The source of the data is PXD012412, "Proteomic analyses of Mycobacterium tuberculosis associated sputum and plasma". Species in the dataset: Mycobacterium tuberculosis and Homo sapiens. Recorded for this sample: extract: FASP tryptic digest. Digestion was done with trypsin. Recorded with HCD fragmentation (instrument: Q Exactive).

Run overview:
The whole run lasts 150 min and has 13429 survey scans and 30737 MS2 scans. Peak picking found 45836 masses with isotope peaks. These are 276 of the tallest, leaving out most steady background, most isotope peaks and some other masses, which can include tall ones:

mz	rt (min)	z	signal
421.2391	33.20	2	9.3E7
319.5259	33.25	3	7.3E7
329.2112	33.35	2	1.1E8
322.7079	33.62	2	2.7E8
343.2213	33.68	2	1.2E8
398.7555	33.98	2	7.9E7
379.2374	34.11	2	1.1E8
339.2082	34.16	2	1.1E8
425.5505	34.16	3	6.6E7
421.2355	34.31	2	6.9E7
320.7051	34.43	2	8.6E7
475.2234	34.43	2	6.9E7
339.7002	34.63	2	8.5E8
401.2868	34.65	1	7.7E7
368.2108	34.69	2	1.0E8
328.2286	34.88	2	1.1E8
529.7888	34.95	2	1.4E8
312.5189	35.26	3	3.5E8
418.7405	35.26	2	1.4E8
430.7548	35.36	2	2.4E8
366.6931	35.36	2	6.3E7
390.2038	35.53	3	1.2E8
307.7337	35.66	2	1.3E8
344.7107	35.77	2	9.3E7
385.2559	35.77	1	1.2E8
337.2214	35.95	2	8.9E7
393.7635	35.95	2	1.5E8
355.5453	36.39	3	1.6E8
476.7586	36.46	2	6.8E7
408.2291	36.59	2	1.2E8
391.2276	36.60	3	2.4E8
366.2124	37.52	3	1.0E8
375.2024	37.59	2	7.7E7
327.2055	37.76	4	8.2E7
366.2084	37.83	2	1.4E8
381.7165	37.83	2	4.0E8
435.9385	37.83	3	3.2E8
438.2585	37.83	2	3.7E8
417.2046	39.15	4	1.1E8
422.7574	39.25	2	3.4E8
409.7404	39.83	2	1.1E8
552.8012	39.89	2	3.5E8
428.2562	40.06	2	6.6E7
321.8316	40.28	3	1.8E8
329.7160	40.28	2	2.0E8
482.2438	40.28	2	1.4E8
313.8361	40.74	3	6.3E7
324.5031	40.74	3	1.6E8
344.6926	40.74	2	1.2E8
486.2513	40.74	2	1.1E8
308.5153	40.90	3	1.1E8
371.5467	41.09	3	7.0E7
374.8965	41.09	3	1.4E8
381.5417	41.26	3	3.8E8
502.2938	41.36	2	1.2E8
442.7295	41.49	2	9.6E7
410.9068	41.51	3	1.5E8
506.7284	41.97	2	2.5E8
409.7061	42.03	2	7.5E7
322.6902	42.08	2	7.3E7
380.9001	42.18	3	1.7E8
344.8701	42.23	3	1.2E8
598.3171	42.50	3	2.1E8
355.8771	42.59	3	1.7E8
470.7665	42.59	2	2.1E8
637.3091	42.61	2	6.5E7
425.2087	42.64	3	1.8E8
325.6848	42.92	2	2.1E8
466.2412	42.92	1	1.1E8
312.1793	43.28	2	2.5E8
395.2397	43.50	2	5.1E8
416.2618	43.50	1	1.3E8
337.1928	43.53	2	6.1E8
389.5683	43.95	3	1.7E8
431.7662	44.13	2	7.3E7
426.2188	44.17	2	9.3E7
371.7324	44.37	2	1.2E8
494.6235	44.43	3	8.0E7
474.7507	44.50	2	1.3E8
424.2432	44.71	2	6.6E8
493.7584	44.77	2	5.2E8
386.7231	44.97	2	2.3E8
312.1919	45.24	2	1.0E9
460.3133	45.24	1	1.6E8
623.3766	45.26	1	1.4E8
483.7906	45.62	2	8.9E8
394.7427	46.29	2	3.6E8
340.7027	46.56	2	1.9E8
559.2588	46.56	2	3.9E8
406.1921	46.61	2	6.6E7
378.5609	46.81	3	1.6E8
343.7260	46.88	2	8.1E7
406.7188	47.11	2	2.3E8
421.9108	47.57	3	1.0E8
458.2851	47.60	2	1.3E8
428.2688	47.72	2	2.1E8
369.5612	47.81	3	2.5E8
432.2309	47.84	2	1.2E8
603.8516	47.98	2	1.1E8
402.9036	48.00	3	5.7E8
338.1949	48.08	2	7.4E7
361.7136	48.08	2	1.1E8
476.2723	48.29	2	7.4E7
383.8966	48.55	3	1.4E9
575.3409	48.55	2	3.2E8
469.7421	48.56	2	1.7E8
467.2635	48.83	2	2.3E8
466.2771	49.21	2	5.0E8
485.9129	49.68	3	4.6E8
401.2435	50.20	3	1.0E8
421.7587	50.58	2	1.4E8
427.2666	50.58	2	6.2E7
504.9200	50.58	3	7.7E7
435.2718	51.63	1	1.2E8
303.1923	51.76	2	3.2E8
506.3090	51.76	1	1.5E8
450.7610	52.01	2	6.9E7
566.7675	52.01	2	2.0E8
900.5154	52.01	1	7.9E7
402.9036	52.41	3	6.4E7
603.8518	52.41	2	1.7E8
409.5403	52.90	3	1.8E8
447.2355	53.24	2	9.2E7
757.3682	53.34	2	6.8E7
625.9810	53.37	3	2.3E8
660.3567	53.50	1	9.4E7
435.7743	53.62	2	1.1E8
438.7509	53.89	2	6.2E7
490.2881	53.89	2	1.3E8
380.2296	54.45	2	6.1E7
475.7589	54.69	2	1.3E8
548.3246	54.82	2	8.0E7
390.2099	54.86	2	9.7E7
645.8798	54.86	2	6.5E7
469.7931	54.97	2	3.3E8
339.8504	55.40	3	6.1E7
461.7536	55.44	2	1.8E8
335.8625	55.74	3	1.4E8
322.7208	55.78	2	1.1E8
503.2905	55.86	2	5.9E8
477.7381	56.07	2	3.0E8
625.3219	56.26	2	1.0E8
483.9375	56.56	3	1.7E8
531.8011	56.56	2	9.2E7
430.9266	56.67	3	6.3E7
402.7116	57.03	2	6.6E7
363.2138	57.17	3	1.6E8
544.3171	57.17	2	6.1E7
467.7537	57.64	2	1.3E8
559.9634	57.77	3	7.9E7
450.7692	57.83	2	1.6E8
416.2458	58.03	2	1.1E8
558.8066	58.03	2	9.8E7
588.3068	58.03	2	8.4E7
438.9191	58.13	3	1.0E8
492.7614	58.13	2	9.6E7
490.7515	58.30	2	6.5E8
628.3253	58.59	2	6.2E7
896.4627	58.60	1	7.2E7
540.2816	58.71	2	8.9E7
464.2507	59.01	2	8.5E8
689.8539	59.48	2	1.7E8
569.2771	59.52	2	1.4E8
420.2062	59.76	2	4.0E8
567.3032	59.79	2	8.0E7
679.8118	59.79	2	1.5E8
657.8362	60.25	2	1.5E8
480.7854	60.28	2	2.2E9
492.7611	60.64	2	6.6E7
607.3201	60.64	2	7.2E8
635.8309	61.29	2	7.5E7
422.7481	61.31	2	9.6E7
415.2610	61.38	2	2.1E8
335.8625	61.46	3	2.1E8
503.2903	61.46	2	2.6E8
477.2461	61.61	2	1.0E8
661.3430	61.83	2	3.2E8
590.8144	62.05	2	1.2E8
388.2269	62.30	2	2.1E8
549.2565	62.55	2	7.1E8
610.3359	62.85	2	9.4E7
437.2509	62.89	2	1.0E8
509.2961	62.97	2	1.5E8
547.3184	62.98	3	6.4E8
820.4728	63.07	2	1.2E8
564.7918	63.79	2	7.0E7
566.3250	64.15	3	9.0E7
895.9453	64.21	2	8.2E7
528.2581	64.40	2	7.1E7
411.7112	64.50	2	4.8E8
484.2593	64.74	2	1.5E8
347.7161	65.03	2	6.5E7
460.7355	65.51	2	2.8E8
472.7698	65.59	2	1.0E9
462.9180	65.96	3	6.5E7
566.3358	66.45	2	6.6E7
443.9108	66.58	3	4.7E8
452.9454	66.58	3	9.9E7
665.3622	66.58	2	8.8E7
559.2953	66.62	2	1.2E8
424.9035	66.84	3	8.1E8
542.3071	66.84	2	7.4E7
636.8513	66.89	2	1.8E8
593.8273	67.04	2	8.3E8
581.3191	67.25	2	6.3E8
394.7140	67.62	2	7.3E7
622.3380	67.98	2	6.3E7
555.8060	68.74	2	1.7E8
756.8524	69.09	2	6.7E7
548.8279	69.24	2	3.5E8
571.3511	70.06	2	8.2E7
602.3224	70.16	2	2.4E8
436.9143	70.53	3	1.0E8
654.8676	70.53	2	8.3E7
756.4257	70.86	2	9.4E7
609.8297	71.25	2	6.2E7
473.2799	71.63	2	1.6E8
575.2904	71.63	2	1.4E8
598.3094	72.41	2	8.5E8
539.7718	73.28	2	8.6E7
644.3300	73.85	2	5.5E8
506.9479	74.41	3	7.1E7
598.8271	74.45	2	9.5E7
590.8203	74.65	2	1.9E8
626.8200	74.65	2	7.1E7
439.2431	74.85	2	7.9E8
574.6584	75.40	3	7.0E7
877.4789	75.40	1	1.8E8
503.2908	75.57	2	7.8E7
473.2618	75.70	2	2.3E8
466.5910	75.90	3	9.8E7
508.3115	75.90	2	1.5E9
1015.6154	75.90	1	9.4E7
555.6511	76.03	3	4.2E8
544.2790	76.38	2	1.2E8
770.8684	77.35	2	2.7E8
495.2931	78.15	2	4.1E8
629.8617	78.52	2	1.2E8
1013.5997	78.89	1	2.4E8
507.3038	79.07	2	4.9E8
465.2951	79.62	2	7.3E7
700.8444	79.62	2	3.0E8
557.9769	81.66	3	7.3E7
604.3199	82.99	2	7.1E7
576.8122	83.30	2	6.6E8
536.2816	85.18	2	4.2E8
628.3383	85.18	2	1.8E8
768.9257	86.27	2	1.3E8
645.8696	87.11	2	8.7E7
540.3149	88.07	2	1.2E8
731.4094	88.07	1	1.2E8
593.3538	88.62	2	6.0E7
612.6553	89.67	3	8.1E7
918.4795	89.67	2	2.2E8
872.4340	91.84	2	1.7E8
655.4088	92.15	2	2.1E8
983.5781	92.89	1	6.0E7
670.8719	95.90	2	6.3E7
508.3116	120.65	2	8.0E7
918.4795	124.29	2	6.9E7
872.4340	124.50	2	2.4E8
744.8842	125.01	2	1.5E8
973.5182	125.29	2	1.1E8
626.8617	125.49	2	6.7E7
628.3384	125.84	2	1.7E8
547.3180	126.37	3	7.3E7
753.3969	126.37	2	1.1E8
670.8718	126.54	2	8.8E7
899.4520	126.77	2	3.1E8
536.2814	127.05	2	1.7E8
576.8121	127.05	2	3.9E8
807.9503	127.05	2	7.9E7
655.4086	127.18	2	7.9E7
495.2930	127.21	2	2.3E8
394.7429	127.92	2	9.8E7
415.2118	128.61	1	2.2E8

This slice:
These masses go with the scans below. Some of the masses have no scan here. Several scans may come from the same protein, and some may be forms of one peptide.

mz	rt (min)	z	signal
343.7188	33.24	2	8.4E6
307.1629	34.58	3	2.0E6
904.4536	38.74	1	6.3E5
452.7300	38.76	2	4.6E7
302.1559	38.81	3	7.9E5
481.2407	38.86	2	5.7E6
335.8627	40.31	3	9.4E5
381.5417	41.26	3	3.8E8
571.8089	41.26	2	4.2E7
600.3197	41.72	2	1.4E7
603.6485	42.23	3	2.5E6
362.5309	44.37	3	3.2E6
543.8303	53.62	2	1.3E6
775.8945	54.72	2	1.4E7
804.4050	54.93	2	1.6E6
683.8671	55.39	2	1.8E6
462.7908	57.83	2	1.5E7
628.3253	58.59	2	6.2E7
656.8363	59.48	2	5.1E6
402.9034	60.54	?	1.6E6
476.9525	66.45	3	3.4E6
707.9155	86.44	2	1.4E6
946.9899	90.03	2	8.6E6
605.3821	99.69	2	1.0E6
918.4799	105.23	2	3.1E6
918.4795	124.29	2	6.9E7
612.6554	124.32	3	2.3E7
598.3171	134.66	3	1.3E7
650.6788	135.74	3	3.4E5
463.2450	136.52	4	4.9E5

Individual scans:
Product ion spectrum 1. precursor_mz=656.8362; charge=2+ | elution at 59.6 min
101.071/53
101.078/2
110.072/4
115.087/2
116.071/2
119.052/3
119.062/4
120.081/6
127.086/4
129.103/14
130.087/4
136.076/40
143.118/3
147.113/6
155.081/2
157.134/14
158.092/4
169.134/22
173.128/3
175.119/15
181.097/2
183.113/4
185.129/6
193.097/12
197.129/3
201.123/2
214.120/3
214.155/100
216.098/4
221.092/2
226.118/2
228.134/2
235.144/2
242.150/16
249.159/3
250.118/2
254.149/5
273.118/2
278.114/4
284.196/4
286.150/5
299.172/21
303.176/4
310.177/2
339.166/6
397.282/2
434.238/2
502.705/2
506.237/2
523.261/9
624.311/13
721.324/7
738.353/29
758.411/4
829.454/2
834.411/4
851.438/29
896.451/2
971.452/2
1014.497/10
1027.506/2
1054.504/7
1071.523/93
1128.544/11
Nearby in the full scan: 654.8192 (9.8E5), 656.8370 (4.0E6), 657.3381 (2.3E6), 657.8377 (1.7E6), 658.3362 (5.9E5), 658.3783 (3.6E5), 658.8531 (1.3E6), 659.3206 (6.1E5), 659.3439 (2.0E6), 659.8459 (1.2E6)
Fragment matches: {"a1": 101.071, "Imm-Y": 136.076, "y1-NH3": 158.092, "y1": 175.119, "internal GY-CO": 193.097, "a2": 214.155, "internal NT": 216.098, "internal GY": 221.092, "internal LN": 228.134, "b2": 242.150, "internal NTG": 273.118, "y2-NH3": 286.150, "b3": 299.172, "y2": 303.176, "y4-NH3": 506.237, "y4": 523.261, "y5": 624.311, "y6-NH3": 721.324, "y6": 738.353, "y7-NH3": 834.411, "y7": 851.438, "y8": 1014.497, "y9-NH3": 1054.504, "y9": 1071.523}
Leading candidate: [Carbamidomethyl]-AIGYLNTGYQR
Posterior probability: 0.70
Also possible: n/a
Source protein: Alpha-2-macroglobulin (A2M, P01023), if the peptide is right

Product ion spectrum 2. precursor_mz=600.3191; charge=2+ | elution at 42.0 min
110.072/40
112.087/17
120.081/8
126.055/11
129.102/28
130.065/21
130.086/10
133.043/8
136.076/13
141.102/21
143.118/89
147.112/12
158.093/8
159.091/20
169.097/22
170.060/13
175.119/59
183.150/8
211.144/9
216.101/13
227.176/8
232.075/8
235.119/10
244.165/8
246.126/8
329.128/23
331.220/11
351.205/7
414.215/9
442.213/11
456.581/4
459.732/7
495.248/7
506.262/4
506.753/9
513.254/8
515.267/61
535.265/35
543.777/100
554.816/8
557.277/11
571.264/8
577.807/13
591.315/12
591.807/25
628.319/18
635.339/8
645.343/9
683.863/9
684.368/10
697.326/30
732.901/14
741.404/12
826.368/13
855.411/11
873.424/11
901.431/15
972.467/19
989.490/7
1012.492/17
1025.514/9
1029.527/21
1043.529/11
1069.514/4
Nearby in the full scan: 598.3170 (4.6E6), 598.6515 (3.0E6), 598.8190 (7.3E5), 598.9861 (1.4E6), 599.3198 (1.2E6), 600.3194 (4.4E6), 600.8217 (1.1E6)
Fragment matches: {"Imm-R-NH3": 112.087, "Imm-C(cam)": 133.043, "y1-NH3": 158.093, "y1": 175.119, "a2": 183.150, "b2": 211.144, "internal PAC[Carbamidomethyl]": 329.128, "y2": 331.220, "a4": 414.215, "b4": 442.213, "y7²⁺": 459.732, "y8²⁺": 495.248, "y9-NH3²⁺": 535.265, "y9²⁺": 543.777, "y4-NH3": 557.277, "precursor-H2O²⁺": 591.315, "precursor-NH3²⁺": 591.807, "y5-NH3": 628.319, "y5": 645.343, "y6-NH3": 741.404, "y7-NH3": 901.431, "y8-NH3": 972.467, "y8": 989.490, "b9": 1025.514, "y9-NH3": 1069.514}
Leading candidate: IPAC[Carbamidomethyl]IAGE[Carbamidomethyl]RR
Posterior probability: 0.75
Also possible: n/a
Source protein: Neutrophil defensin 3 (DEFA3, P59666) (or a close relative), if the peptide is right

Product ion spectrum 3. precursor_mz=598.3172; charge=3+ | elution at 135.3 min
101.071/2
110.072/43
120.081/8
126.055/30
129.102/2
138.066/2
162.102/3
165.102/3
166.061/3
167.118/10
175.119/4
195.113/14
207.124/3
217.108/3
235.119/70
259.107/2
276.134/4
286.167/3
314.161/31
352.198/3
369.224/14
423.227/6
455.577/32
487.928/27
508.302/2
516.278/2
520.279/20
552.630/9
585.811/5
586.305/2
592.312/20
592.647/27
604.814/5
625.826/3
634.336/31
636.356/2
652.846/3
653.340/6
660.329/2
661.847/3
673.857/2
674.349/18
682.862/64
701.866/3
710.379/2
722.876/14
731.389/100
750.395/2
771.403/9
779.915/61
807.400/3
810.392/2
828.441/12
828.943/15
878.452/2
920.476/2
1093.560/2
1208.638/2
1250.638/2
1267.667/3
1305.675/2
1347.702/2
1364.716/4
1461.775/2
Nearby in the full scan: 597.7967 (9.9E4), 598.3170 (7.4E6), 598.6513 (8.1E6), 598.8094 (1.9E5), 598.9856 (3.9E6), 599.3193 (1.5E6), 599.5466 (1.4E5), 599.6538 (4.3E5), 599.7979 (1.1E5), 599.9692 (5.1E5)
Fragment matches: {"Imm-Q": 101.071, "Imm-H": 110.072, "Imm-F": 120.081, "internal PP-CO": 167.118, "y1": 175.119, "internal PP": 195.113, "a2": 207.124, "b2-H2O": 217.108, "b2": 235.119, "internal FQ": 276.134, "b3-H2O": 314.161, "y3-NH3": 352.198, "y3": 369.224, "y12³⁺": 487.928, "y4-NH3": 508.302, "y13³⁺": 520.279, "y14³⁺": 552.630, "y9²⁺": 585.811, "precursor-H2O³⁺": 592.312, "precursor-NH3³⁺": 592.647, "y10-NH3²⁺": 625.826, "y10²⁺": 634.336, "y5-NH3": 636.356, "y11-NH3²⁺": 674.349, "y11²⁺": 682.862, "y12-NH3²⁺": 722.876, "y12²⁺": 731.389, "y13-NH3²⁺": 771.403, "y13²⁺": 779.915, "y14²⁺": 828.441, "y14²⁺ iso1": 828.943, "y7-NH3": 878.452, "y10-NH3": 1250.638, "y10": 1267.667, "y11-NH3": 1347.702, "y11": 1364.716, "y12": 1461.775}
Leading candidate: HPPPPPFQNQQRPPR
Posterior probability: 0.99
Also possible: n/a
Source protein: Proline-rich protein 4 (PRR4, Q16378)

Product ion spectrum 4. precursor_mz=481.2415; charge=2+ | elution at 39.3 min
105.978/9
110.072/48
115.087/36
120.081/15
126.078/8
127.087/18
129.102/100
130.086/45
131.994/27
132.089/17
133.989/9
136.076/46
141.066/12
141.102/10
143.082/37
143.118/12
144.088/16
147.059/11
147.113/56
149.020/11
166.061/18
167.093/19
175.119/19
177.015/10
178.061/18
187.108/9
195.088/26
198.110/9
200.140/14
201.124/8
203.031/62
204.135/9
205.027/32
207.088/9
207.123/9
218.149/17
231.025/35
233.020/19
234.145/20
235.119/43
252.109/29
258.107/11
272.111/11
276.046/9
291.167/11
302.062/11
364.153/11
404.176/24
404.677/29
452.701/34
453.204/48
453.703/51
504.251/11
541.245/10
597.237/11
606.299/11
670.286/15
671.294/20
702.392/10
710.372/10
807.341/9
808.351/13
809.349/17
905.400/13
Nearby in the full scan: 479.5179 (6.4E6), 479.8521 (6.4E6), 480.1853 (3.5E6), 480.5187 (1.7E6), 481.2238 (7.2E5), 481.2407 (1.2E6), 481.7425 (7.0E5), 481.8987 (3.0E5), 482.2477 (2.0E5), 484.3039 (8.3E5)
Fragment matches: {"Imm-H": 110.072, "Imm-F": 120.081, "y1-H2O": 129.102, "y1-NH3": 130.086, "y1": 147.113, "y2": 234.145, "b2": 252.109, "b5-H2O": 597.237, "y6": 710.372}
Leading candidate: GH[Carbamidomethyl]FDTLSK
Posterior probability: 0.20
Also possible: [Carbamidomethyl]-GHFDTLSK, probability 0.10; GHFD[Carbamidomethyl]TLSK, probability 0.05
Source protein: Protein S100-A12 (S100A12, P80511), if the peptide is right

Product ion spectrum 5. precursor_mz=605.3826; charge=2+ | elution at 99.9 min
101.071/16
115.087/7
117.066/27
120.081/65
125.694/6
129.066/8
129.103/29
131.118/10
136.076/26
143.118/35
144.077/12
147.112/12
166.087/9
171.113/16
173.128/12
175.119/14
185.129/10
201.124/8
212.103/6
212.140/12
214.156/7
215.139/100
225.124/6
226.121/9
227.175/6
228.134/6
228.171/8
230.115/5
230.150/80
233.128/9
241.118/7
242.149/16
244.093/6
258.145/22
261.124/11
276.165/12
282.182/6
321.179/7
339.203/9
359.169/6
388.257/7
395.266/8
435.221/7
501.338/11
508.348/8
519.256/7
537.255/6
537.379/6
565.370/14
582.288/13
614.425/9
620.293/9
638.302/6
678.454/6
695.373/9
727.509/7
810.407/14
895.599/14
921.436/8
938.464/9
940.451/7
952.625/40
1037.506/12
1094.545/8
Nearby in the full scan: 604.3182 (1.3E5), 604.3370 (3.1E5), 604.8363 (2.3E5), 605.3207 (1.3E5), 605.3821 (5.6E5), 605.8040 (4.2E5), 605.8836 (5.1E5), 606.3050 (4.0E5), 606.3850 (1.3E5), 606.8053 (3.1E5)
Fragment matches: {"Imm-Q": 101.071, "a1": 117.066, "y1-H2O": 129.103, "y1": 147.112, "internal GPA": 226.121, "a2": 230.150, "b2": 258.145, "internal PAL": 282.182, "internal LGPA": 339.203, "y3": 388.257, "internal PALL": 395.266, "y4": 501.338, "internal PALLL": 508.348, "y5": 614.425, "y6": 727.509, "y8": 895.599, "y9": 952.625}
Leading candidate: [Carbamidomethyl]-SLGPALLLLQK
Posterior probability: 0.40
Also possible: n/a
Source protein: Matrix metalloproteinase-9 (MMP9, P14780), if the peptide is right

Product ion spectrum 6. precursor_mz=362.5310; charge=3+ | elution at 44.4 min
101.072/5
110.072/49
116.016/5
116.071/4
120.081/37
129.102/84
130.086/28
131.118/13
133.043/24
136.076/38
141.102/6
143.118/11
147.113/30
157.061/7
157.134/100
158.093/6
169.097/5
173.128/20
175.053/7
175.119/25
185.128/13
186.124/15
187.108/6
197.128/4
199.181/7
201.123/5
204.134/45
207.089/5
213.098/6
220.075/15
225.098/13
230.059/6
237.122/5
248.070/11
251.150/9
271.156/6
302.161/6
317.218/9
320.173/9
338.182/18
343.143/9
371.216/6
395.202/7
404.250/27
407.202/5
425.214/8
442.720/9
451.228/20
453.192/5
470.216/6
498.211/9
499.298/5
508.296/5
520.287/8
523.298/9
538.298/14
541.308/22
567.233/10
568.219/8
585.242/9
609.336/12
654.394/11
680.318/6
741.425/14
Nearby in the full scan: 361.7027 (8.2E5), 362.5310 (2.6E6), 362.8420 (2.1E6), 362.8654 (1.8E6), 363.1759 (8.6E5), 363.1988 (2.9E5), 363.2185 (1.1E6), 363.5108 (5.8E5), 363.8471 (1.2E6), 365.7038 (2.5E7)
Fragment matches: {"Imm-H": 110.072, "y2-NH3²⁺": 116.071, "y1-H2O": 129.102, "y1-NH3": 130.086, "Imm-C(cam)": 133.043, "y1": 147.113, "a2": 157.134, "b2": 185.128, "y4²⁺": 271.156, "y6²⁺": 371.216, "internal SLH[Carbamidomethyl]": 395.202, "y7-NH3²⁺": 442.720, "y7²⁺": 451.228, "y4-H2O": 523.298, "y4": 541.308, "y5": 654.394, "y6": 741.425}
Leading candidate: IAC[Carbamidomethyl]SLH[Carbamidomethyl]VTK
Posterior probability: 0.30
Also possible: n/a
Source protein: Oxidoreductase NAD-binding domain-containing protein 1 (OXNAD1, Q96HP4), if the peptide is right

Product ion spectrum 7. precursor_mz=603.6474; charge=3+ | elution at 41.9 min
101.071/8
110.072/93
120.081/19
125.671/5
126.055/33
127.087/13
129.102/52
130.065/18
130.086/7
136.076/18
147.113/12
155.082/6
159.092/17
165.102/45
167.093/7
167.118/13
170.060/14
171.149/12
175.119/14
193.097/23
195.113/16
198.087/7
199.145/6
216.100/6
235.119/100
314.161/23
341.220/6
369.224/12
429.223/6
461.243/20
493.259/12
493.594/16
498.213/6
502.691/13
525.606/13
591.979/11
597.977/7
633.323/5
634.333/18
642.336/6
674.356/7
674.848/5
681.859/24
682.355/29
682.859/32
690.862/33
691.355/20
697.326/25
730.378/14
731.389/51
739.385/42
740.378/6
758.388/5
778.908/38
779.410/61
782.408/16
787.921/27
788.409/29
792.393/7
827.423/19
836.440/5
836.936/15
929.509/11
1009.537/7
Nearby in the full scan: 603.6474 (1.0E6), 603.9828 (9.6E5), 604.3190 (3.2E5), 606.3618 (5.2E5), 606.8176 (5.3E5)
Fragment matches: {"Imm-Q": 101.071, "Imm-H": 110.072, "Imm-F": 120.081, "y1": 175.119, "b2": 235.119, "b3-H2O": 314.161, "y3": 369.224, "b4": 429.223, "y12³⁺": 493.259, "y12³⁺ iso1": 493.594, "precursor-NH3³⁺": 597.977, "y10²⁺": 634.333, "y11-NH3²⁺": 682.355, "y11-NH3²⁺ iso1": 682.859, "y11²⁺": 690.862, "internal PP[Oxidation]PFQN": 697.326, "y12²⁺": 739.385, "y13-NH3²⁺": 779.410, "y13²⁺": 787.921, "y14²⁺": 836.440}
Leading candidate: HPPPP[Oxidation]PFQNQQRPPR
Posterior probability: 0.35
Also possible: HPPPPP[Oxidation]FQNQQRPPR, probability 0.30
Source protein: Proline-rich protein 4 (PRR4, Q16378), if the peptide is right

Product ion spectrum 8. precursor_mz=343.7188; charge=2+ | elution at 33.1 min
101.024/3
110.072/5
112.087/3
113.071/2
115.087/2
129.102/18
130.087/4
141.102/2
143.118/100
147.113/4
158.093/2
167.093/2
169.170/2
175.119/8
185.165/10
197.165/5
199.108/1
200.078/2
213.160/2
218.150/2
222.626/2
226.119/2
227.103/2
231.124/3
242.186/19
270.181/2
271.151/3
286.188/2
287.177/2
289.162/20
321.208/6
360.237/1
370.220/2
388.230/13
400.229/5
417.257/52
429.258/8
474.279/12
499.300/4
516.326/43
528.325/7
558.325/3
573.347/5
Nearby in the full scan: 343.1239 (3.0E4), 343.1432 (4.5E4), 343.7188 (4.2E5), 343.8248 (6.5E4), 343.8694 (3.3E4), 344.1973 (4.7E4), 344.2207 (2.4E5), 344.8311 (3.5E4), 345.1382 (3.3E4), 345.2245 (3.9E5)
Fragment matches: {"Imm-R-NH3": 112.087, "y1-NH3": 158.093, "y1": 175.119, "a2": 185.165, "b2": 213.160, "a3": 242.186, "b3": 270.181, "y2-NH3": 286.188, "y6²⁺": 287.177, "y3": 360.237, "y4-NH3": 400.229, "y4": 417.257, "y5": 474.279, "y6": 573.347}
Leading candidate: IVGGGKR
Posterior probability: 0.98
Also possible: n/a
Source protein: Keratin, type II cytoskeletal 4 (KRT4, P19013) (or a close relative), a common contaminant

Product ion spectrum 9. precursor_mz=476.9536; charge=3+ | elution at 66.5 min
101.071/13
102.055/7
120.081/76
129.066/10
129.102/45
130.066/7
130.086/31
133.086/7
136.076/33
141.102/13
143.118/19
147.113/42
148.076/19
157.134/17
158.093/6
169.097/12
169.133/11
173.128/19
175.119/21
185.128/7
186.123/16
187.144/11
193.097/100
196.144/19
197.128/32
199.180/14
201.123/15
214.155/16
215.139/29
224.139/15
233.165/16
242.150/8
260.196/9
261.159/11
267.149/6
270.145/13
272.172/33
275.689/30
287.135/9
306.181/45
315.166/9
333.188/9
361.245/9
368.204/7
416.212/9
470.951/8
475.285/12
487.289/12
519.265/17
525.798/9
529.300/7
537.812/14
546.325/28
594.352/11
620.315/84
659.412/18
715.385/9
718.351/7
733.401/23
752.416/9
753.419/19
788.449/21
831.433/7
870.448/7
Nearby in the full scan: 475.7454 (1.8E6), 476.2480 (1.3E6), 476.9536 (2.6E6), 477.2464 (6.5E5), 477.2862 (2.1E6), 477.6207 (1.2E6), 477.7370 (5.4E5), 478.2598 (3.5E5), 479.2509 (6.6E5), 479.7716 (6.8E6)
Fragment matches: {"a1": 101.071, "Imm-E": 102.055, "y1-H2O": 129.102, "y1-NH3": 130.086, "y1": 147.113, "a2": 214.155, "b2-H2O": 224.139, "b2": 242.150, "y2": 260.196, "internal ANT": 287.135, "y3": 361.245, "internal TK[Carbamidomethyl]E": 416.212, "precursor-H2O³⁺": 470.951, "y4": 475.285, "y8²⁺": 487.289, "b9-H2O²⁺": 525.798, "y5-NH3": 529.300, "y9²⁺": 537.812, "y5": 546.325, "y10²⁺": 594.352, "y6": 659.412, "b6-NH3": 753.419, "y7": 788.449}
Leading candidate: QLLTK[Carbamidomethyl]ELANTIK
Posterior probability: 0.80
Also possible: QLLTKE[Carbamidomethyl]LANTIK, probability 0.10
Source protein: Protein S100-A12 (S100A12, P80511)

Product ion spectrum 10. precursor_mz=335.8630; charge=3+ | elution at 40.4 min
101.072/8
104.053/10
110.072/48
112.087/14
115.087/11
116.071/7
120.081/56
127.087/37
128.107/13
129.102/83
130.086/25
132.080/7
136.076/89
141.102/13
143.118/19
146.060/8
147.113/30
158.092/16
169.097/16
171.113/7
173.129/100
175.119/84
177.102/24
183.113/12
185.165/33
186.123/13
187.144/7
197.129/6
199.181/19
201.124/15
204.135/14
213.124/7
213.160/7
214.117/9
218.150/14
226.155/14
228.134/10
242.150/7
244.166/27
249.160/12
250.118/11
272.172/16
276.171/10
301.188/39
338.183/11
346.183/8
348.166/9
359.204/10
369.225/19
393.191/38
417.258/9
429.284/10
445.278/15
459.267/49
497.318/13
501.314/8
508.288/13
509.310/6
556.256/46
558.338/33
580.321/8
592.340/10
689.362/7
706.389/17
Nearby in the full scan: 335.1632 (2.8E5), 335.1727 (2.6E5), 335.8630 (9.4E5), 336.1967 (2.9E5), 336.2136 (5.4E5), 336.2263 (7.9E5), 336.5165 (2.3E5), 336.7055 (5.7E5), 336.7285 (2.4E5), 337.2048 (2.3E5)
Fragment matches: {"y1-H2O": 129.102, "y1-NH3": 130.086, "Imm-Y": 136.076, "y1": 147.113, "a2": 173.129, "b2-H2O": 183.113, "b2": 201.124, "y2-H2O": 226.155, "y2": 244.166, "y3": 429.284, "y4": 592.340, "y5-NH3": 689.362, "y5": 706.389}
Leading candidate: SIVNYK[Carbamidomethyl]PK
Posterior probability: 0.75
Also possible: n/a
Source protein: Alpha-actinin-1 (ACTN1, P12814), if the peptide is right

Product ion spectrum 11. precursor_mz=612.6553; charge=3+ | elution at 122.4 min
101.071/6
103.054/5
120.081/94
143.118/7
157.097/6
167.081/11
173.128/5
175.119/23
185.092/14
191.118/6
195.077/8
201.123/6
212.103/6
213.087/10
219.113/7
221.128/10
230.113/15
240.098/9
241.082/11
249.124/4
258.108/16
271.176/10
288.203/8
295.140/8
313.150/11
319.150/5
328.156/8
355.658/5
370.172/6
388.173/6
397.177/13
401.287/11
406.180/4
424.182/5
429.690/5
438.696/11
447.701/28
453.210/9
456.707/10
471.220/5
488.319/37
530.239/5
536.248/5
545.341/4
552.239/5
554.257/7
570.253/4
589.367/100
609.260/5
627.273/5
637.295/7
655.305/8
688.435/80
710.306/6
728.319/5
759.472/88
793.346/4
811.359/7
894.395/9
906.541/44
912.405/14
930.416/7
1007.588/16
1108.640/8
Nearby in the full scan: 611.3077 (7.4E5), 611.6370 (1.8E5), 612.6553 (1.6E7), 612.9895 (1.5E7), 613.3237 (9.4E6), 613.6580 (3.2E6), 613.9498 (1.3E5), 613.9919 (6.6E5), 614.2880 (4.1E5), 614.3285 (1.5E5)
Fragment matches: {"a1": 101.071, "Imm-F": 120.081, "internal PS-CO": 157.097, "internal PS-H2O": 167.081, "internal VT-CO": 173.128, "y1": 175.119, "internal PS": 185.092, "internal FA-CO": 191.118, "internal VT": 201.123, "internal FA": 219.113, "internal TF-CO": 221.128, "a2": 230.113, "b2-H2O": 240.098, "b2-NH3": 241.082, "internal TF": 249.124, "b2": 258.108, "y2-NH3": 271.176, "y2": 288.203, "internal PSQ-H2O": 295.140, "internal PSQ": 313.150, "internal PSQG": 370.172, "y3": 401.287, "b4-H2O": 424.182, "internal PSQGT": 471.220, "y4": 488.319, "b5-H2O": 552.239, "b5": 570.253, "y5": 589.367, "b6-H2O": 609.260, "b6": 627.273, "y6": 688.435, "b7-H2O": 710.306, "b7": 728.319, "y7": 759.472, "b8-H2O": 811.359, "y8": 906.541, "b9-H2O": 912.405, "b9": 930.416, "y9": 1007.588, "y10": 1108.640}
Leading candidate: QEPSQGTTTFAVTSILR
Posterior probability: 0.99
Also possible: n/a
Source protein: Immunoglobulin heavy constant alpha 1 (IGHA1, P01876)

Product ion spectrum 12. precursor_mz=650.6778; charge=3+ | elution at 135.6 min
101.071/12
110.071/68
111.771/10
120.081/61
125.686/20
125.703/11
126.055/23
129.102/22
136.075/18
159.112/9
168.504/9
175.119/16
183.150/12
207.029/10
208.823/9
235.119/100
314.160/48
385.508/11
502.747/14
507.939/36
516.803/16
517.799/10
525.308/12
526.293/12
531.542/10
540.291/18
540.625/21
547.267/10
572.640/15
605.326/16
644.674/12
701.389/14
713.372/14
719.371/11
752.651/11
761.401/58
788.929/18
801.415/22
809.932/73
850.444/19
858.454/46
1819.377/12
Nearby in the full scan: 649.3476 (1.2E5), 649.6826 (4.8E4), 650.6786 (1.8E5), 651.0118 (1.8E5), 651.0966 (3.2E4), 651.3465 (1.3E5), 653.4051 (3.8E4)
Compared with scan 3, the neutral mass is about 157.08 Da heavier. Recurring here: that scan's b2 and y1. Shifted by that mass, divided by the ion's charge: scan 3's y11²⁺ to 761.401 (y12²⁺ here), y12²⁺ to 809.932 (y13²⁺ here), y12³⁺ to 540.291 (y13³⁺ here), y13²⁺ to 858.454 (y14²⁺ here), y13³⁺ to 572.640 (y14³⁺ here).
Fragment matches: {"Imm-Q": 101.071, "Imm-H": 110.071, "Imm-F": 120.081, "y1": 175.119, "b2": 235.119, "b3-H2O": 314.160, "y8²⁺": 526.293, "y13³⁺": 540.291, "y13³⁺ iso1": 540.625, "y14³⁺": 572.640, "b6-H2O": 605.326, "precursor-H2O³⁺": 644.674, "y12²⁺": 761.401, "b14-H2O²⁺": 801.415, "y13²⁺": 809.932, "y14²⁺": 858.454}
Leading candidate: HPPPPPFQ[Deamidated]NQQRPPRR
Posterior probability: 0.50
Also possible: HPPPPPFQN[Deamidated]QQRPPRR, probability 0.15; HPPPPPFQNQ[Deamidated]QRPPRR, probability 0.10; HPPPPPFQNQQ[Deamidated]RPPRR, probability 0.05
Source protein: Proline-rich protein 4 (PRR4, Q16378), if the peptide is right

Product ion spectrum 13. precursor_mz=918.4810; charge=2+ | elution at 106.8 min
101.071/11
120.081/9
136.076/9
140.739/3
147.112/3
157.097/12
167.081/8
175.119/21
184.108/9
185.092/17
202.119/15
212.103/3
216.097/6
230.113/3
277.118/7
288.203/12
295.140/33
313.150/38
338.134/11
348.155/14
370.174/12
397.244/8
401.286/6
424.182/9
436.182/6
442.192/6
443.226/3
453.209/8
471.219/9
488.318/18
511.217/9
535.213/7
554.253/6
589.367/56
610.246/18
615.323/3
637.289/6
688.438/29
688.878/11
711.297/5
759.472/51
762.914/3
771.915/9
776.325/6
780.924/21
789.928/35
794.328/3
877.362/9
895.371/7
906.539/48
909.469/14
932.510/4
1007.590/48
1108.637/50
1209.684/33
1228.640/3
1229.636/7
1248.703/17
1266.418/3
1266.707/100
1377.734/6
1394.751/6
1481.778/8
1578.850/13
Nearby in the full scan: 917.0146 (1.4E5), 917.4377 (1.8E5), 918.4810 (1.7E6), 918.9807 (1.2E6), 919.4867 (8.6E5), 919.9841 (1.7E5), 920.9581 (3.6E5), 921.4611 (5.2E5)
Same neutral mass as scan 11, at another charge, but 16 min earlier. The peaks in common include scan 11's y3, y4, y5, y6, y7, y8, y9 and y10.
Fragment matches: {"a1": 101.071, "Imm-F": 120.081, "internal PS-CO": 157.097, "internal PS-H2O": 167.081, "y1": 175.119, "internal PS": 185.092, "internal SQ": 216.097, "a2": 230.113, "y2": 288.203, "internal PSQ-H2O": 295.140, "internal PSQ": 313.150, "b3-NH3": 338.134, "internal PSQG": 370.174, "y3": 401.286, "b4-H2O": 424.182, "b4": 442.192, "internal PSQGT": 471.219, "y4": 488.318, "y5": 589.367, "b6-NH3": 610.246, "y6": 688.438, "y13-H2O²⁺": 688.878, "b7-NH3": 711.297, "y7": 759.472, "y15-H2O²⁺": 780.924, "y15²⁺": 789.928, "y8": 906.539, "precursor-H2O²⁺": 909.469, "y9": 1007.590, "y10": 1108.637, "y11": 1209.684, "y12-H2O": 1248.703, "y12": 1266.707, "y13-NH3": 1377.734, "y15": 1578.850}
Leading candidate: QEPSQGTTTFAVTSILR
Posterior probability: 0.99
Also possible: n/a
Source protein: Immunoglobulin heavy constant alpha 1 (IGHA1, P01876)

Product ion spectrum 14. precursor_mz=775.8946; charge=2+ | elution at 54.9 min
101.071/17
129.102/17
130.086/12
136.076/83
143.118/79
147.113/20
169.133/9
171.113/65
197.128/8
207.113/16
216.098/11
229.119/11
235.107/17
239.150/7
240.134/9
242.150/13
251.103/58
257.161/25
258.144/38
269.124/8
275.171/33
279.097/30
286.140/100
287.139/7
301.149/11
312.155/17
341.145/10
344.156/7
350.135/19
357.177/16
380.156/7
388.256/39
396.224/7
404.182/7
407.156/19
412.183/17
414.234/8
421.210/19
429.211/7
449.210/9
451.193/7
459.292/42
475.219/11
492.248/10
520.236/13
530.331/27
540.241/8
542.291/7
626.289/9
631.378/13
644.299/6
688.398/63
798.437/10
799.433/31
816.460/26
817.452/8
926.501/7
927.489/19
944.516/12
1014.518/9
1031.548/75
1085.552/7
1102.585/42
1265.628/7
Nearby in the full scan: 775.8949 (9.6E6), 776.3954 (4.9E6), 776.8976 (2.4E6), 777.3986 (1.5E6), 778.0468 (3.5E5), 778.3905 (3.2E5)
Fragment matches: {"Imm-Q": 101.071, "y1-H2O": 129.102, "y1-NH3": 130.086, "Imm-Y": 136.076, "a2": 143.118, "y1": 147.113, "b2": 171.113, "internal YA-CO": 207.113, "internal SQ": 216.098, "internal LD": 229.119, "internal YA": 235.107, "internal LQ": 242.150, "internal DY-CO": 251.103, "y2-H2O": 257.161, "a3": 258.144, "y2": 275.171, "internal DY": 279.097, "b3": 286.140, "internal GTAA": 301.149, "internal SQQ": 344.156, "internal DYA": 350.135, "y3": 388.256, "y4": 459.292, "a5": 492.248, "b5": 520.236, "y5": 530.331, "y6": 631.378, "y7": 688.398, "y8-NH3": 799.433, "y8": 816.460, "y9-H2O": 926.501, "y9-NH3": 927.489, "y9": 944.516, "y10-NH3": 1014.518, "y10": 1031.548, "y11-NH3": 1085.552, "y11": 1102.585}
Leading candidate: GLDYASQQGTAALQK
Posterior probability: 0.99
Also possible: n/a
Source protein: Bactericidal permeability-increasing protein (BPI, P17213)

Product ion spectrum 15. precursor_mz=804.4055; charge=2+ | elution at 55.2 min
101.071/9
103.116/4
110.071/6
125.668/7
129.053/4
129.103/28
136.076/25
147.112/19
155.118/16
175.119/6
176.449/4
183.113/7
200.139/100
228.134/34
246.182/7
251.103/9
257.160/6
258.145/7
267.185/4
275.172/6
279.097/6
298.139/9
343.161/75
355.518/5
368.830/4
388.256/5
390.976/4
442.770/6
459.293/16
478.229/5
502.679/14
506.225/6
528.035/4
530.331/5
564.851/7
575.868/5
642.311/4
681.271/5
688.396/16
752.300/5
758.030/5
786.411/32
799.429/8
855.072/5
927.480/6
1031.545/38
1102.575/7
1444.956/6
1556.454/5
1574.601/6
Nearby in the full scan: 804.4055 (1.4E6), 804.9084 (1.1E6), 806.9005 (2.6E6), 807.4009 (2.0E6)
Relative to scan 14, the neutral mass is about 57.02 Da heavier. Shared peaks include scan 14's y1, y2, y3, y4, y5, y7, y10 and y11. Shifted by that mass: that scan's b2 to 228.134, b3 to 343.161.
Fragment matches: {"Imm-Q": 101.071, "y1-H2O": 129.103, "Imm-Y": 136.076, "y1": 147.112, "a2": 200.139, "b2": 228.134, "internal DY-CO": 251.103, "y2-H2O": 257.160, "y2-NH3": 258.145, "y2": 275.172, "internal DY": 279.097, "b3": 343.161, "y3": 388.256, "y4": 459.293, "a4": 478.229, "b4": 506.225, "y5": 530.331, "y7": 688.396, "y8-NH3": 799.429, "y9-NH3": 927.480, "y10": 1031.545, "y11": 1102.575}
Leading candidate: [Carbamidomethyl]-GLDYASQQGTAALQK
Posterior probability: 0.70
Also possible: n/a
Source protein: Bactericidal permeability-increasing protein (BPI, P17213), if the peptide is right

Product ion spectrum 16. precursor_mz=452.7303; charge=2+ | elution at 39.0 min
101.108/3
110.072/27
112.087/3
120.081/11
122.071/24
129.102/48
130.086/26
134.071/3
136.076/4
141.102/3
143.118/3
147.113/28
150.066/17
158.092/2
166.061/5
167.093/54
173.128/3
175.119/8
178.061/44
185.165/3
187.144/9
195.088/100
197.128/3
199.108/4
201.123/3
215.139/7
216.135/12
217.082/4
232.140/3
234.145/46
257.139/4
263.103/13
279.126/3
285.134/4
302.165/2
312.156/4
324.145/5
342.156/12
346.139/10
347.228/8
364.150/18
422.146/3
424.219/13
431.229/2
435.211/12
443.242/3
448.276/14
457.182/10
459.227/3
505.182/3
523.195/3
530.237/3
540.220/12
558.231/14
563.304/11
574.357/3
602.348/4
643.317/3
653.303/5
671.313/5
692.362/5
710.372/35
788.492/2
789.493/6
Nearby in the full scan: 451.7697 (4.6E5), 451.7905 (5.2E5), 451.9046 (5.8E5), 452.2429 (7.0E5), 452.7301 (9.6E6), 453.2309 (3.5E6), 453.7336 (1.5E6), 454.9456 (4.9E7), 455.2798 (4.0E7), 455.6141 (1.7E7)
Fragment matches: {"Imm-K": 101.108, "Imm-H": 110.072, "Imm-F": 120.081, "y1-H2O": 129.102, "y1-NH3": 130.086, "y1": 147.113, "a2": 167.093, "internal LS-CO": 173.128, "internal TL-CO": 187.144, "b2": 195.088, "internal TL-H2O": 197.128, "internal LS": 201.123, "internal TL": 215.139, "y2-H2O": 216.135, "internal DT": 217.082, "y2": 234.145, "internal HF-CO": 257.139, "internal FD": 263.103, "internal HF": 285.134, "b3-H2O": 324.145, "b3": 342.156, "internal FDT-H2O": 346.139, "y3": 347.228, "internal FDT": 364.150, "y7²⁺": 424.219, "y4": 448.276, "b4": 457.182, "a5": 530.237, "b5-H2O": 540.220, "b5": 558.231, "y5": 563.304, "a6": 643.317, "b6-H2O": 653.303, "b6": 671.313, "y6-H2O": 692.362, "y6": 710.372}
Leading candidate: GHFDTLSK
Posterior probability: 0.99
Also possible: n/a
Source protein: Protein S100-A12 (S100A12, P80511)

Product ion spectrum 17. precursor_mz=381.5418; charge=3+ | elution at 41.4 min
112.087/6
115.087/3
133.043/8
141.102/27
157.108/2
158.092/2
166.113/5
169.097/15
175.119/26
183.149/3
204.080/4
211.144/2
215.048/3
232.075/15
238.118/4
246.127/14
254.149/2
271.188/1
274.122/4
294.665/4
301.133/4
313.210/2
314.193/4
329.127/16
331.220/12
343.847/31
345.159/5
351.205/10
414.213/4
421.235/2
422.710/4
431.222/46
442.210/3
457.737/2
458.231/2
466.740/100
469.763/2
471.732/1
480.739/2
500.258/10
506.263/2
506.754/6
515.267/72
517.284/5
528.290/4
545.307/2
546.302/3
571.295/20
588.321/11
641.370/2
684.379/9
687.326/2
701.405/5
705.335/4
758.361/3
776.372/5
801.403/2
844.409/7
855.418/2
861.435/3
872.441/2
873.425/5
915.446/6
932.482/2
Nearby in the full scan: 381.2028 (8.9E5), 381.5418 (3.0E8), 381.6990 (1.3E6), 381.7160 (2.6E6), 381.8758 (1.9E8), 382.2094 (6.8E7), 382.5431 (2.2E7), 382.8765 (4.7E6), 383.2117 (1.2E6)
Fragment matches: {"Imm-R-NH3": 112.087, "Imm-C(cam)": 133.043, "internal PA-CO": 141.102, "y1-H2O": 157.108, "y1-NH3": 158.092, "y2²⁺": 166.113, "internal PA": 169.097, "y1": 175.119, "a2": 183.149, "internal AC[Carbamidomethyl]-CO": 204.080, "b2": 211.144, "internal AC[Carbamidomethyl]": 232.075, "internal C[Carbamidomethyl]I-CO": 246.127, "internal C[Carbamidomethyl]I": 274.122, "y5²⁺": 294.665, "y2-H2O": 313.210, "y2-NH3": 314.193, "internal PAC[Carbamidomethyl]": 329.127, "y2": 331.220, "y9³⁺": 343.847, "internal AC[Carbamidomethyl]I": 345.159, "y6²⁺": 351.205, "a4": 414.213, "y7-NH3²⁺": 422.710, "y7²⁺": 431.222, "b4": 442.210, "y8-H2O²⁺": 457.737, "y8-NH3²⁺": 458.231, "y8²⁺": 466.740, "y4-NH3": 500.258, "y9-H2O²⁺": 506.263, "y9-NH3²⁺": 506.754, "y9²⁺": 515.267, "y4": 517.284, "y5-NH3": 571.295, "y5": 588.321, "y6-NH3": 684.379, "y6": 701.405, "y7-NH3": 844.409, "y7": 861.435, "y8-NH3": 915.446}
Leading candidate: IPAC[Carbamidomethyl]IAGERR
Posterior probability: 0.99
Also possible: n/a
Source protein: Neutrophil defensin 3 (DEFA3, P59666) (or a close relative)

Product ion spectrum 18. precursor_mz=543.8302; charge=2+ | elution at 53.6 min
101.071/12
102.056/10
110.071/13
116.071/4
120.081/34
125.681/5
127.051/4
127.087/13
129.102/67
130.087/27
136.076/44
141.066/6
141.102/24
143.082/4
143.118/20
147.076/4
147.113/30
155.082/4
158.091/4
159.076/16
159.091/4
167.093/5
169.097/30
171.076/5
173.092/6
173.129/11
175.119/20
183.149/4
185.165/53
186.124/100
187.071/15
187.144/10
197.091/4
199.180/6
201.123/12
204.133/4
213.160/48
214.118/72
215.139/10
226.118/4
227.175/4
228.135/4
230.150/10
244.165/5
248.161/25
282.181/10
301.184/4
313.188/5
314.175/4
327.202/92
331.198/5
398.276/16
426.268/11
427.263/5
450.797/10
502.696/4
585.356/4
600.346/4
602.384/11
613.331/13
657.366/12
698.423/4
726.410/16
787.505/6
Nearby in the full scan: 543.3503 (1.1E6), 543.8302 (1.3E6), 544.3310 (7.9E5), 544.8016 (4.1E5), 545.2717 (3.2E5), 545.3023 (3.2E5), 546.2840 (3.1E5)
Fragment matches: {"Imm-Q": 101.071, "Imm-E": 102.056, "y1-H2O": 129.102, "y1-NH3": 130.087, "y1": 147.113, "a2": 159.076, "b2": 187.071, "y2-H2O": 230.150, "y2": 248.161, "y7²⁺": 450.797, "y5-NH3": 585.356, "y5": 602.384, "b5": 613.331, "a6": 698.423, "b6": 726.410, "y6": 787.505}
Leading candidate: GELK[Carbamidomethyl]QLLTK
Posterior probability: 0.90
Also possible: n/a
Source protein: Protein S100-A12 (S100A12, P80511)

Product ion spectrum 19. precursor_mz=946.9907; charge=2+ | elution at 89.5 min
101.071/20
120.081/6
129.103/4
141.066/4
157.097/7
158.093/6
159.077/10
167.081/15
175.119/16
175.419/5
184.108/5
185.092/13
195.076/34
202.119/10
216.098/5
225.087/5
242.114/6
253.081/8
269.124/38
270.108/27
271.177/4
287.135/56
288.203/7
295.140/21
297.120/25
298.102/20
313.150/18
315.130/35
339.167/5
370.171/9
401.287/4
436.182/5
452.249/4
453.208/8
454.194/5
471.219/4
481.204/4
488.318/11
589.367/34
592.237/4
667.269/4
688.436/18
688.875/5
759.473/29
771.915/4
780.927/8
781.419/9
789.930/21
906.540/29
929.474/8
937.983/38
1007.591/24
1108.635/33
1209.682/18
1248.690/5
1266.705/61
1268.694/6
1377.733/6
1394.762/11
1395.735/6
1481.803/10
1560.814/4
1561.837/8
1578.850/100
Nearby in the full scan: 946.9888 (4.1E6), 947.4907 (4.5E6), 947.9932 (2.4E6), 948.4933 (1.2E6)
Against scan 13, this peptide measures about 57.02 Da heavier. Recurring here: that scan's y7, y8, y9, y10, y11, y12, y15 and y15²⁺.
Fragment matches: {"a1": 101.071, "Imm-F": 120.081, "internal GT-H2O": 141.066, "internal PS-CO": 157.097, "y1-NH3": 158.093, "internal GT": 159.077, "internal PS-H2O": 167.081, "y1": 175.119, "internal PS": 185.092, "internal SQ": 216.098, "y2-NH3": 271.177, "a2": 287.135, "y2": 288.203, "internal PSQ-H2O": 295.140, "b2-H2O": 297.120, "b2-NH3": 298.102, "internal PSQ": 313.150, "b2": 315.130, "internal PSQG": 370.171, "y3": 401.287, "internal PSQGT": 471.219, "b4-H2O": 481.204, "y4": 488.318, "y5": 589.367, "b6-NH3": 667.269, "y6": 688.436, "y13-H2O²⁺": 688.875, "y7": 759.473, "y15-H2O²⁺": 780.927, "y15-NH3²⁺": 781.419, "y15²⁺": 789.930, "y8": 906.540, "precursor-H2O²⁺": 937.983, "y9": 1007.591, "y10": 1108.635, "y11": 1209.682, "y12-H2O": 1248.690, "y12": 1266.705, "y13-NH3": 1377.733, "y13": 1394.762, "y14": 1481.803, "y15": 1578.850}
Leading candidate: QE[Carbamidomethyl]PSQGTTTFAVTSILR
Posterior probability: 0.70
Also possible: n/a
Source protein: Immunoglobulin heavy constant alpha 1 (IGHA1, P01876), if the peptide is right

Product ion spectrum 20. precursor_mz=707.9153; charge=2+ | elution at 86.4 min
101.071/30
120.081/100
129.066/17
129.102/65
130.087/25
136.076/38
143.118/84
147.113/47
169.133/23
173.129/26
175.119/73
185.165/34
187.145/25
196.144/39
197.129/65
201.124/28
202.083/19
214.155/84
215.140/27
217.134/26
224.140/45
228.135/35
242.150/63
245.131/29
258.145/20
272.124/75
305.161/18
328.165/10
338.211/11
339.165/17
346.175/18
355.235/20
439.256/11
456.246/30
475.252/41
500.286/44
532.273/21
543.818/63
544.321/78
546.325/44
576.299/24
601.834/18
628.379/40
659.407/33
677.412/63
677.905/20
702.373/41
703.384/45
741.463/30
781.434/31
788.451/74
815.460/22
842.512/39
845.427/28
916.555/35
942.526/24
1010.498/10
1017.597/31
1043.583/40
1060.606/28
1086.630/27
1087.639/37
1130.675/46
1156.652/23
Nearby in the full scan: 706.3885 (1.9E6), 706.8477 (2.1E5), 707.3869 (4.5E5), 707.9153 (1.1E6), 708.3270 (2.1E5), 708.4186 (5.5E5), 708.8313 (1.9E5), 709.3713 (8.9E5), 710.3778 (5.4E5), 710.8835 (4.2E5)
Fragment matches: {"a1": 101.071, "y1-H2O": 129.102, "y1-NH3": 130.087, "y1": 147.113, "a2": 214.155, "b2-H2O": 224.140, "b2": 242.150, "b3-NH3": 338.211, "b3": 355.235, "b4-NH3": 439.256, "y5": 546.325, "y6": 659.407, "y7": 788.451, "y8-NH3": 942.526, "y9-NH3": 1043.583, "y9": 1060.606, "y10-NH3": 1156.652}
Leading candidate: QLLTK[Carbamyl]ELANTIK
Posterior probability: 0.90
Also possible: n/a
Source protein: Protein S100-A12 (S100A12, P80511)

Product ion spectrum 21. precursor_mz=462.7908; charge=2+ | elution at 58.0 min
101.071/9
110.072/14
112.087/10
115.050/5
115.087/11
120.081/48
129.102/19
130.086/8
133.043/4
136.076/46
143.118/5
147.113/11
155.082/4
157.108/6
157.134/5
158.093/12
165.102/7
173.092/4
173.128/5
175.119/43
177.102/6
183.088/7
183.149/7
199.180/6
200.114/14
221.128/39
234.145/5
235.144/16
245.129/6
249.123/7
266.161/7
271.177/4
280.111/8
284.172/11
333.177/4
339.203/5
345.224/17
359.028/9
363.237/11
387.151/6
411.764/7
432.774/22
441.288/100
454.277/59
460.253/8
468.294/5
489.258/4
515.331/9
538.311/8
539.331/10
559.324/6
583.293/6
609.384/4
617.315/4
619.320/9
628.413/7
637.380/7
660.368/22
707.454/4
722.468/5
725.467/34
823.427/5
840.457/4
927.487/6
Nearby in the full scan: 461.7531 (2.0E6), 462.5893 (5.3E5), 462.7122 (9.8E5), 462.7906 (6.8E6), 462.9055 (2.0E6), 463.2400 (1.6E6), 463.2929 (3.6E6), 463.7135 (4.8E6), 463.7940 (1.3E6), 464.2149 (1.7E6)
Fragment matches: {"Imm-Q": 101.071, "Imm-R-NH3": 112.087, "y1-H2O": 157.108, "y1-NH3": 158.093, "y1": 175.119, "b1": 200.114, "y2-NH3": 271.177, "internal PLQ": 339.203, "y6²⁺": 363.237, "precursor-NH3²⁺": 454.277, "y4": 515.331, "b4": 538.311, "a5": 609.384, "y5": 628.413, "b5": 637.380, "y6": 725.467}
Leading candidate: [Carbamyl]-RPLQVLR
Posterior probability: 0.85
Also possible: n/a
Source protein: Cystatin-S (CST4, P01036)

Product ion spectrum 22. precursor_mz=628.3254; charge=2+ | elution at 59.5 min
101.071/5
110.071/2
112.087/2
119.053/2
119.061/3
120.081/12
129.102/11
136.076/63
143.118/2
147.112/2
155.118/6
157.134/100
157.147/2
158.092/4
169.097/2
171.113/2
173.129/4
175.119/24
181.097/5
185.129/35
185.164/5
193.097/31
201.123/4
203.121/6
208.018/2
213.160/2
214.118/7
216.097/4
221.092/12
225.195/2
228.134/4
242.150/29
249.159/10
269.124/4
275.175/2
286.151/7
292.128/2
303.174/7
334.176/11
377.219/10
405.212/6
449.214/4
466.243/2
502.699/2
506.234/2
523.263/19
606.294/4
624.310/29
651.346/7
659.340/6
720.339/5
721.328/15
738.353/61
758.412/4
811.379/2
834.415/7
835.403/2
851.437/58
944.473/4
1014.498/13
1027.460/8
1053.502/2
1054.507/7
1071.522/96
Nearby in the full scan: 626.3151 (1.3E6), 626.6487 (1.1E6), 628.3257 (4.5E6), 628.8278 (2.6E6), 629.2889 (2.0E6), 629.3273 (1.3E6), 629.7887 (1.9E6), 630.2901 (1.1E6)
Fragment matches: {"Imm-Q": 101.071, "Imm-R-NH3": 112.087, "Imm-Y": 136.076, "internal IG-CO": 143.118, "a2": 157.134, "y1-NH3": 158.092, "internal IG": 171.113, "y1": 175.119, "b2": 185.129, "internal GY-CO": 193.097, "internal NT": 216.097, "internal GY": 221.092, "internal LN": 228.134, "b3": 242.150, "y2-NH3": 286.151, "internal YQ": 292.128, "y2": 303.174, "internal IGY": 334.176, "a4": 377.219, "b4": 405.212, "y3-NH3": 449.214, "y3": 466.243, "y4-NH3": 506.234, "y4": 523.263, "y5-H2O": 606.294, "y5": 624.310, "y6-H2O": 720.339, "y6-NH3": 721.328, "y6": 738.353, "y7-NH3": 834.415, "y7": 851.437, "y8": 1014.498, "y9-H2O": 1053.502, "y9": 1071.522}
Leading candidate: AIGYLNTGYQR
Posterior probability: 0.99
Also possible: n/a
Source protein: Alpha-2-macroglobulin (A2M, P01023)

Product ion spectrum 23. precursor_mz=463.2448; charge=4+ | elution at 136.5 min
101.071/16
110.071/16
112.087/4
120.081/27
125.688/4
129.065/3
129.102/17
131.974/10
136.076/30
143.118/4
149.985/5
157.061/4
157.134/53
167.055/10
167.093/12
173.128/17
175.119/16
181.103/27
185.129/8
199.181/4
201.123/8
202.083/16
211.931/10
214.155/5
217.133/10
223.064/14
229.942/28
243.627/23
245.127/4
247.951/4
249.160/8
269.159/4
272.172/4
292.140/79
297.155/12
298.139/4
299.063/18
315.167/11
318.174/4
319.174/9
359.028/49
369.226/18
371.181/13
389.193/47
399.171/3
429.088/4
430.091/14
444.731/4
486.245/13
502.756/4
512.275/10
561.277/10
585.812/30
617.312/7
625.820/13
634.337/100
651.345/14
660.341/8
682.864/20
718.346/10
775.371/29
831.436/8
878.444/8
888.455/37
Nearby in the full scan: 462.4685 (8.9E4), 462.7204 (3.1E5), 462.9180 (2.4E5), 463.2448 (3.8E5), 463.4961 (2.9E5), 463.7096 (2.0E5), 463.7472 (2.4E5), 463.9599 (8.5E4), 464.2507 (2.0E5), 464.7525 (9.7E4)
Compared with scan 3, this peptide measures about 57.02 Da heavier. Recurring here: scan 3's y1, y3, y9²⁺, y10²⁺ and y11²⁺. Shifted by that mass: scan 3's b2 to 292.140.
Fragment matches: {"Imm-Q": 101.071, "Imm-H": 110.071, "Imm-R-NH3": 112.087, "Imm-F": 120.081, "a1": 167.093, "y1": 175.119, "internal PF-CO": 217.133, "b4²⁺": 243.627, "internal PF": 245.127, "y2": 272.172, "b2": 292.140, "y3": 369.226, "b3-H2O": 371.181, "b3": 389.193, "b4": 486.245, "y8²⁺": 512.275, "y9²⁺": 585.812, "y10-NH3²⁺": 625.820, "y10²⁺": 634.337, "y11²⁺": 682.864}
Leading candidate: H[Carbamidomethyl]PPPPPFQNQQRPPR
Posterior probability: 0.65
Also possible: [Carbamidomethyl]-HPPPPPFQNQQRPPR, probability 0.05
Source protein: Proline-rich protein 4 (PRR4, Q16378), if the peptide is right

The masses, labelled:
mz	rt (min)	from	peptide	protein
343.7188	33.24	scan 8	IVGGGKR	KRT4 (or a close relative), a contaminant
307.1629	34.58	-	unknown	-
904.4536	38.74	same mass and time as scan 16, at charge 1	GHFDTLSK	S100A12
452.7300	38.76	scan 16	GHFDTLSK	S100A12
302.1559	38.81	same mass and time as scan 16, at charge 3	GHFDTLSK	S100A12
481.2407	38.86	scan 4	GH[Carbamidomethyl]FDTLSK (only a guess)	S100A12, if the peptide is right
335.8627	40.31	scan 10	SIVNYK[Carbamidomethyl]PK (uncertain)	ACTN1, if the peptide is right
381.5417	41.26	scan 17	IPAC[Carbamidomethyl]IAGERR	DEFA3 (or a close relative)
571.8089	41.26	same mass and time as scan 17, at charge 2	IPAC[Carbamidomethyl]IAGERR	DEFA3 (or a close relative)
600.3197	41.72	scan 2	IPAC[Carbamidomethyl]IAGE[Carbamidomethyl]RR (uncertain)	DEFA3 (or a close relative), if the peptide is right
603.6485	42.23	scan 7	HPPPP[Oxidation]PFQNQQRPPR (only a guess)	PRR4, if the peptide is right
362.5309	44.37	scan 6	IAC[Carbamidomethyl]SLH[Carbamidomethyl]VTK (only a guess)	OXNAD1, if the peptide is right
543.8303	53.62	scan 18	GELK[Carbamidomethyl]QLLTK	S100A12
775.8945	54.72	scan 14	GLDYASQQGTAALQK	BPI
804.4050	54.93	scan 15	[Carbamidomethyl]-GLDYASQQGTAALQK (uncertain)	BPI, if the peptide is right
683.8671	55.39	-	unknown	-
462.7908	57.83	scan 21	[Carbamyl]-RPLQVLR	CST4
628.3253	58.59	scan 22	AIGYLNTGYQR	A2M
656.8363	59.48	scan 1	[Carbamidomethyl]-AIGYLNTGYQR (uncertain)	A2M, if the peptide is right
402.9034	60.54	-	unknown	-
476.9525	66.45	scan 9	QLLTK[Carbamidomethyl]ELANTIK (site uncertain)	S100A12
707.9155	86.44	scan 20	QLLTK[Carbamyl]ELANTIK	S100A12
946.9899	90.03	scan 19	QE[Carbamidomethyl]PSQGTTTFAVTSILR (uncertain)	IGHA1, if the peptide is right
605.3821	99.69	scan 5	[Carbamidomethyl]-SLGPALLLLQK (only a guess)	MMP9, if the peptide is right
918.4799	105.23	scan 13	QEPSQGTTTFAVTSILR	IGHA1
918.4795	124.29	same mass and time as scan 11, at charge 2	QEPSQGTTTFAVTSILR	IGHA1
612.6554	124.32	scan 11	QEPSQGTTTFAVTSILR	IGHA1
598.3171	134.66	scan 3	HPPPPPFQNQQRPPR	PRR4
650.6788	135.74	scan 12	HPPPPPFQ[Deamidated]NQQRPPRR (uncertain)	PRR4, if the peptide is right
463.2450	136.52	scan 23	H[Carbamidomethyl]PPPPPFQNQQRPPR (uncertain)	PRR4, if the peptide is right

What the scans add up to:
- Scans 9, 16, 18 and 20: 3 peptides of Protein S100-A12 (S100A12, P80511). These scans cover residues 23-46 of its 92 residues. Scan 4 may belong here too.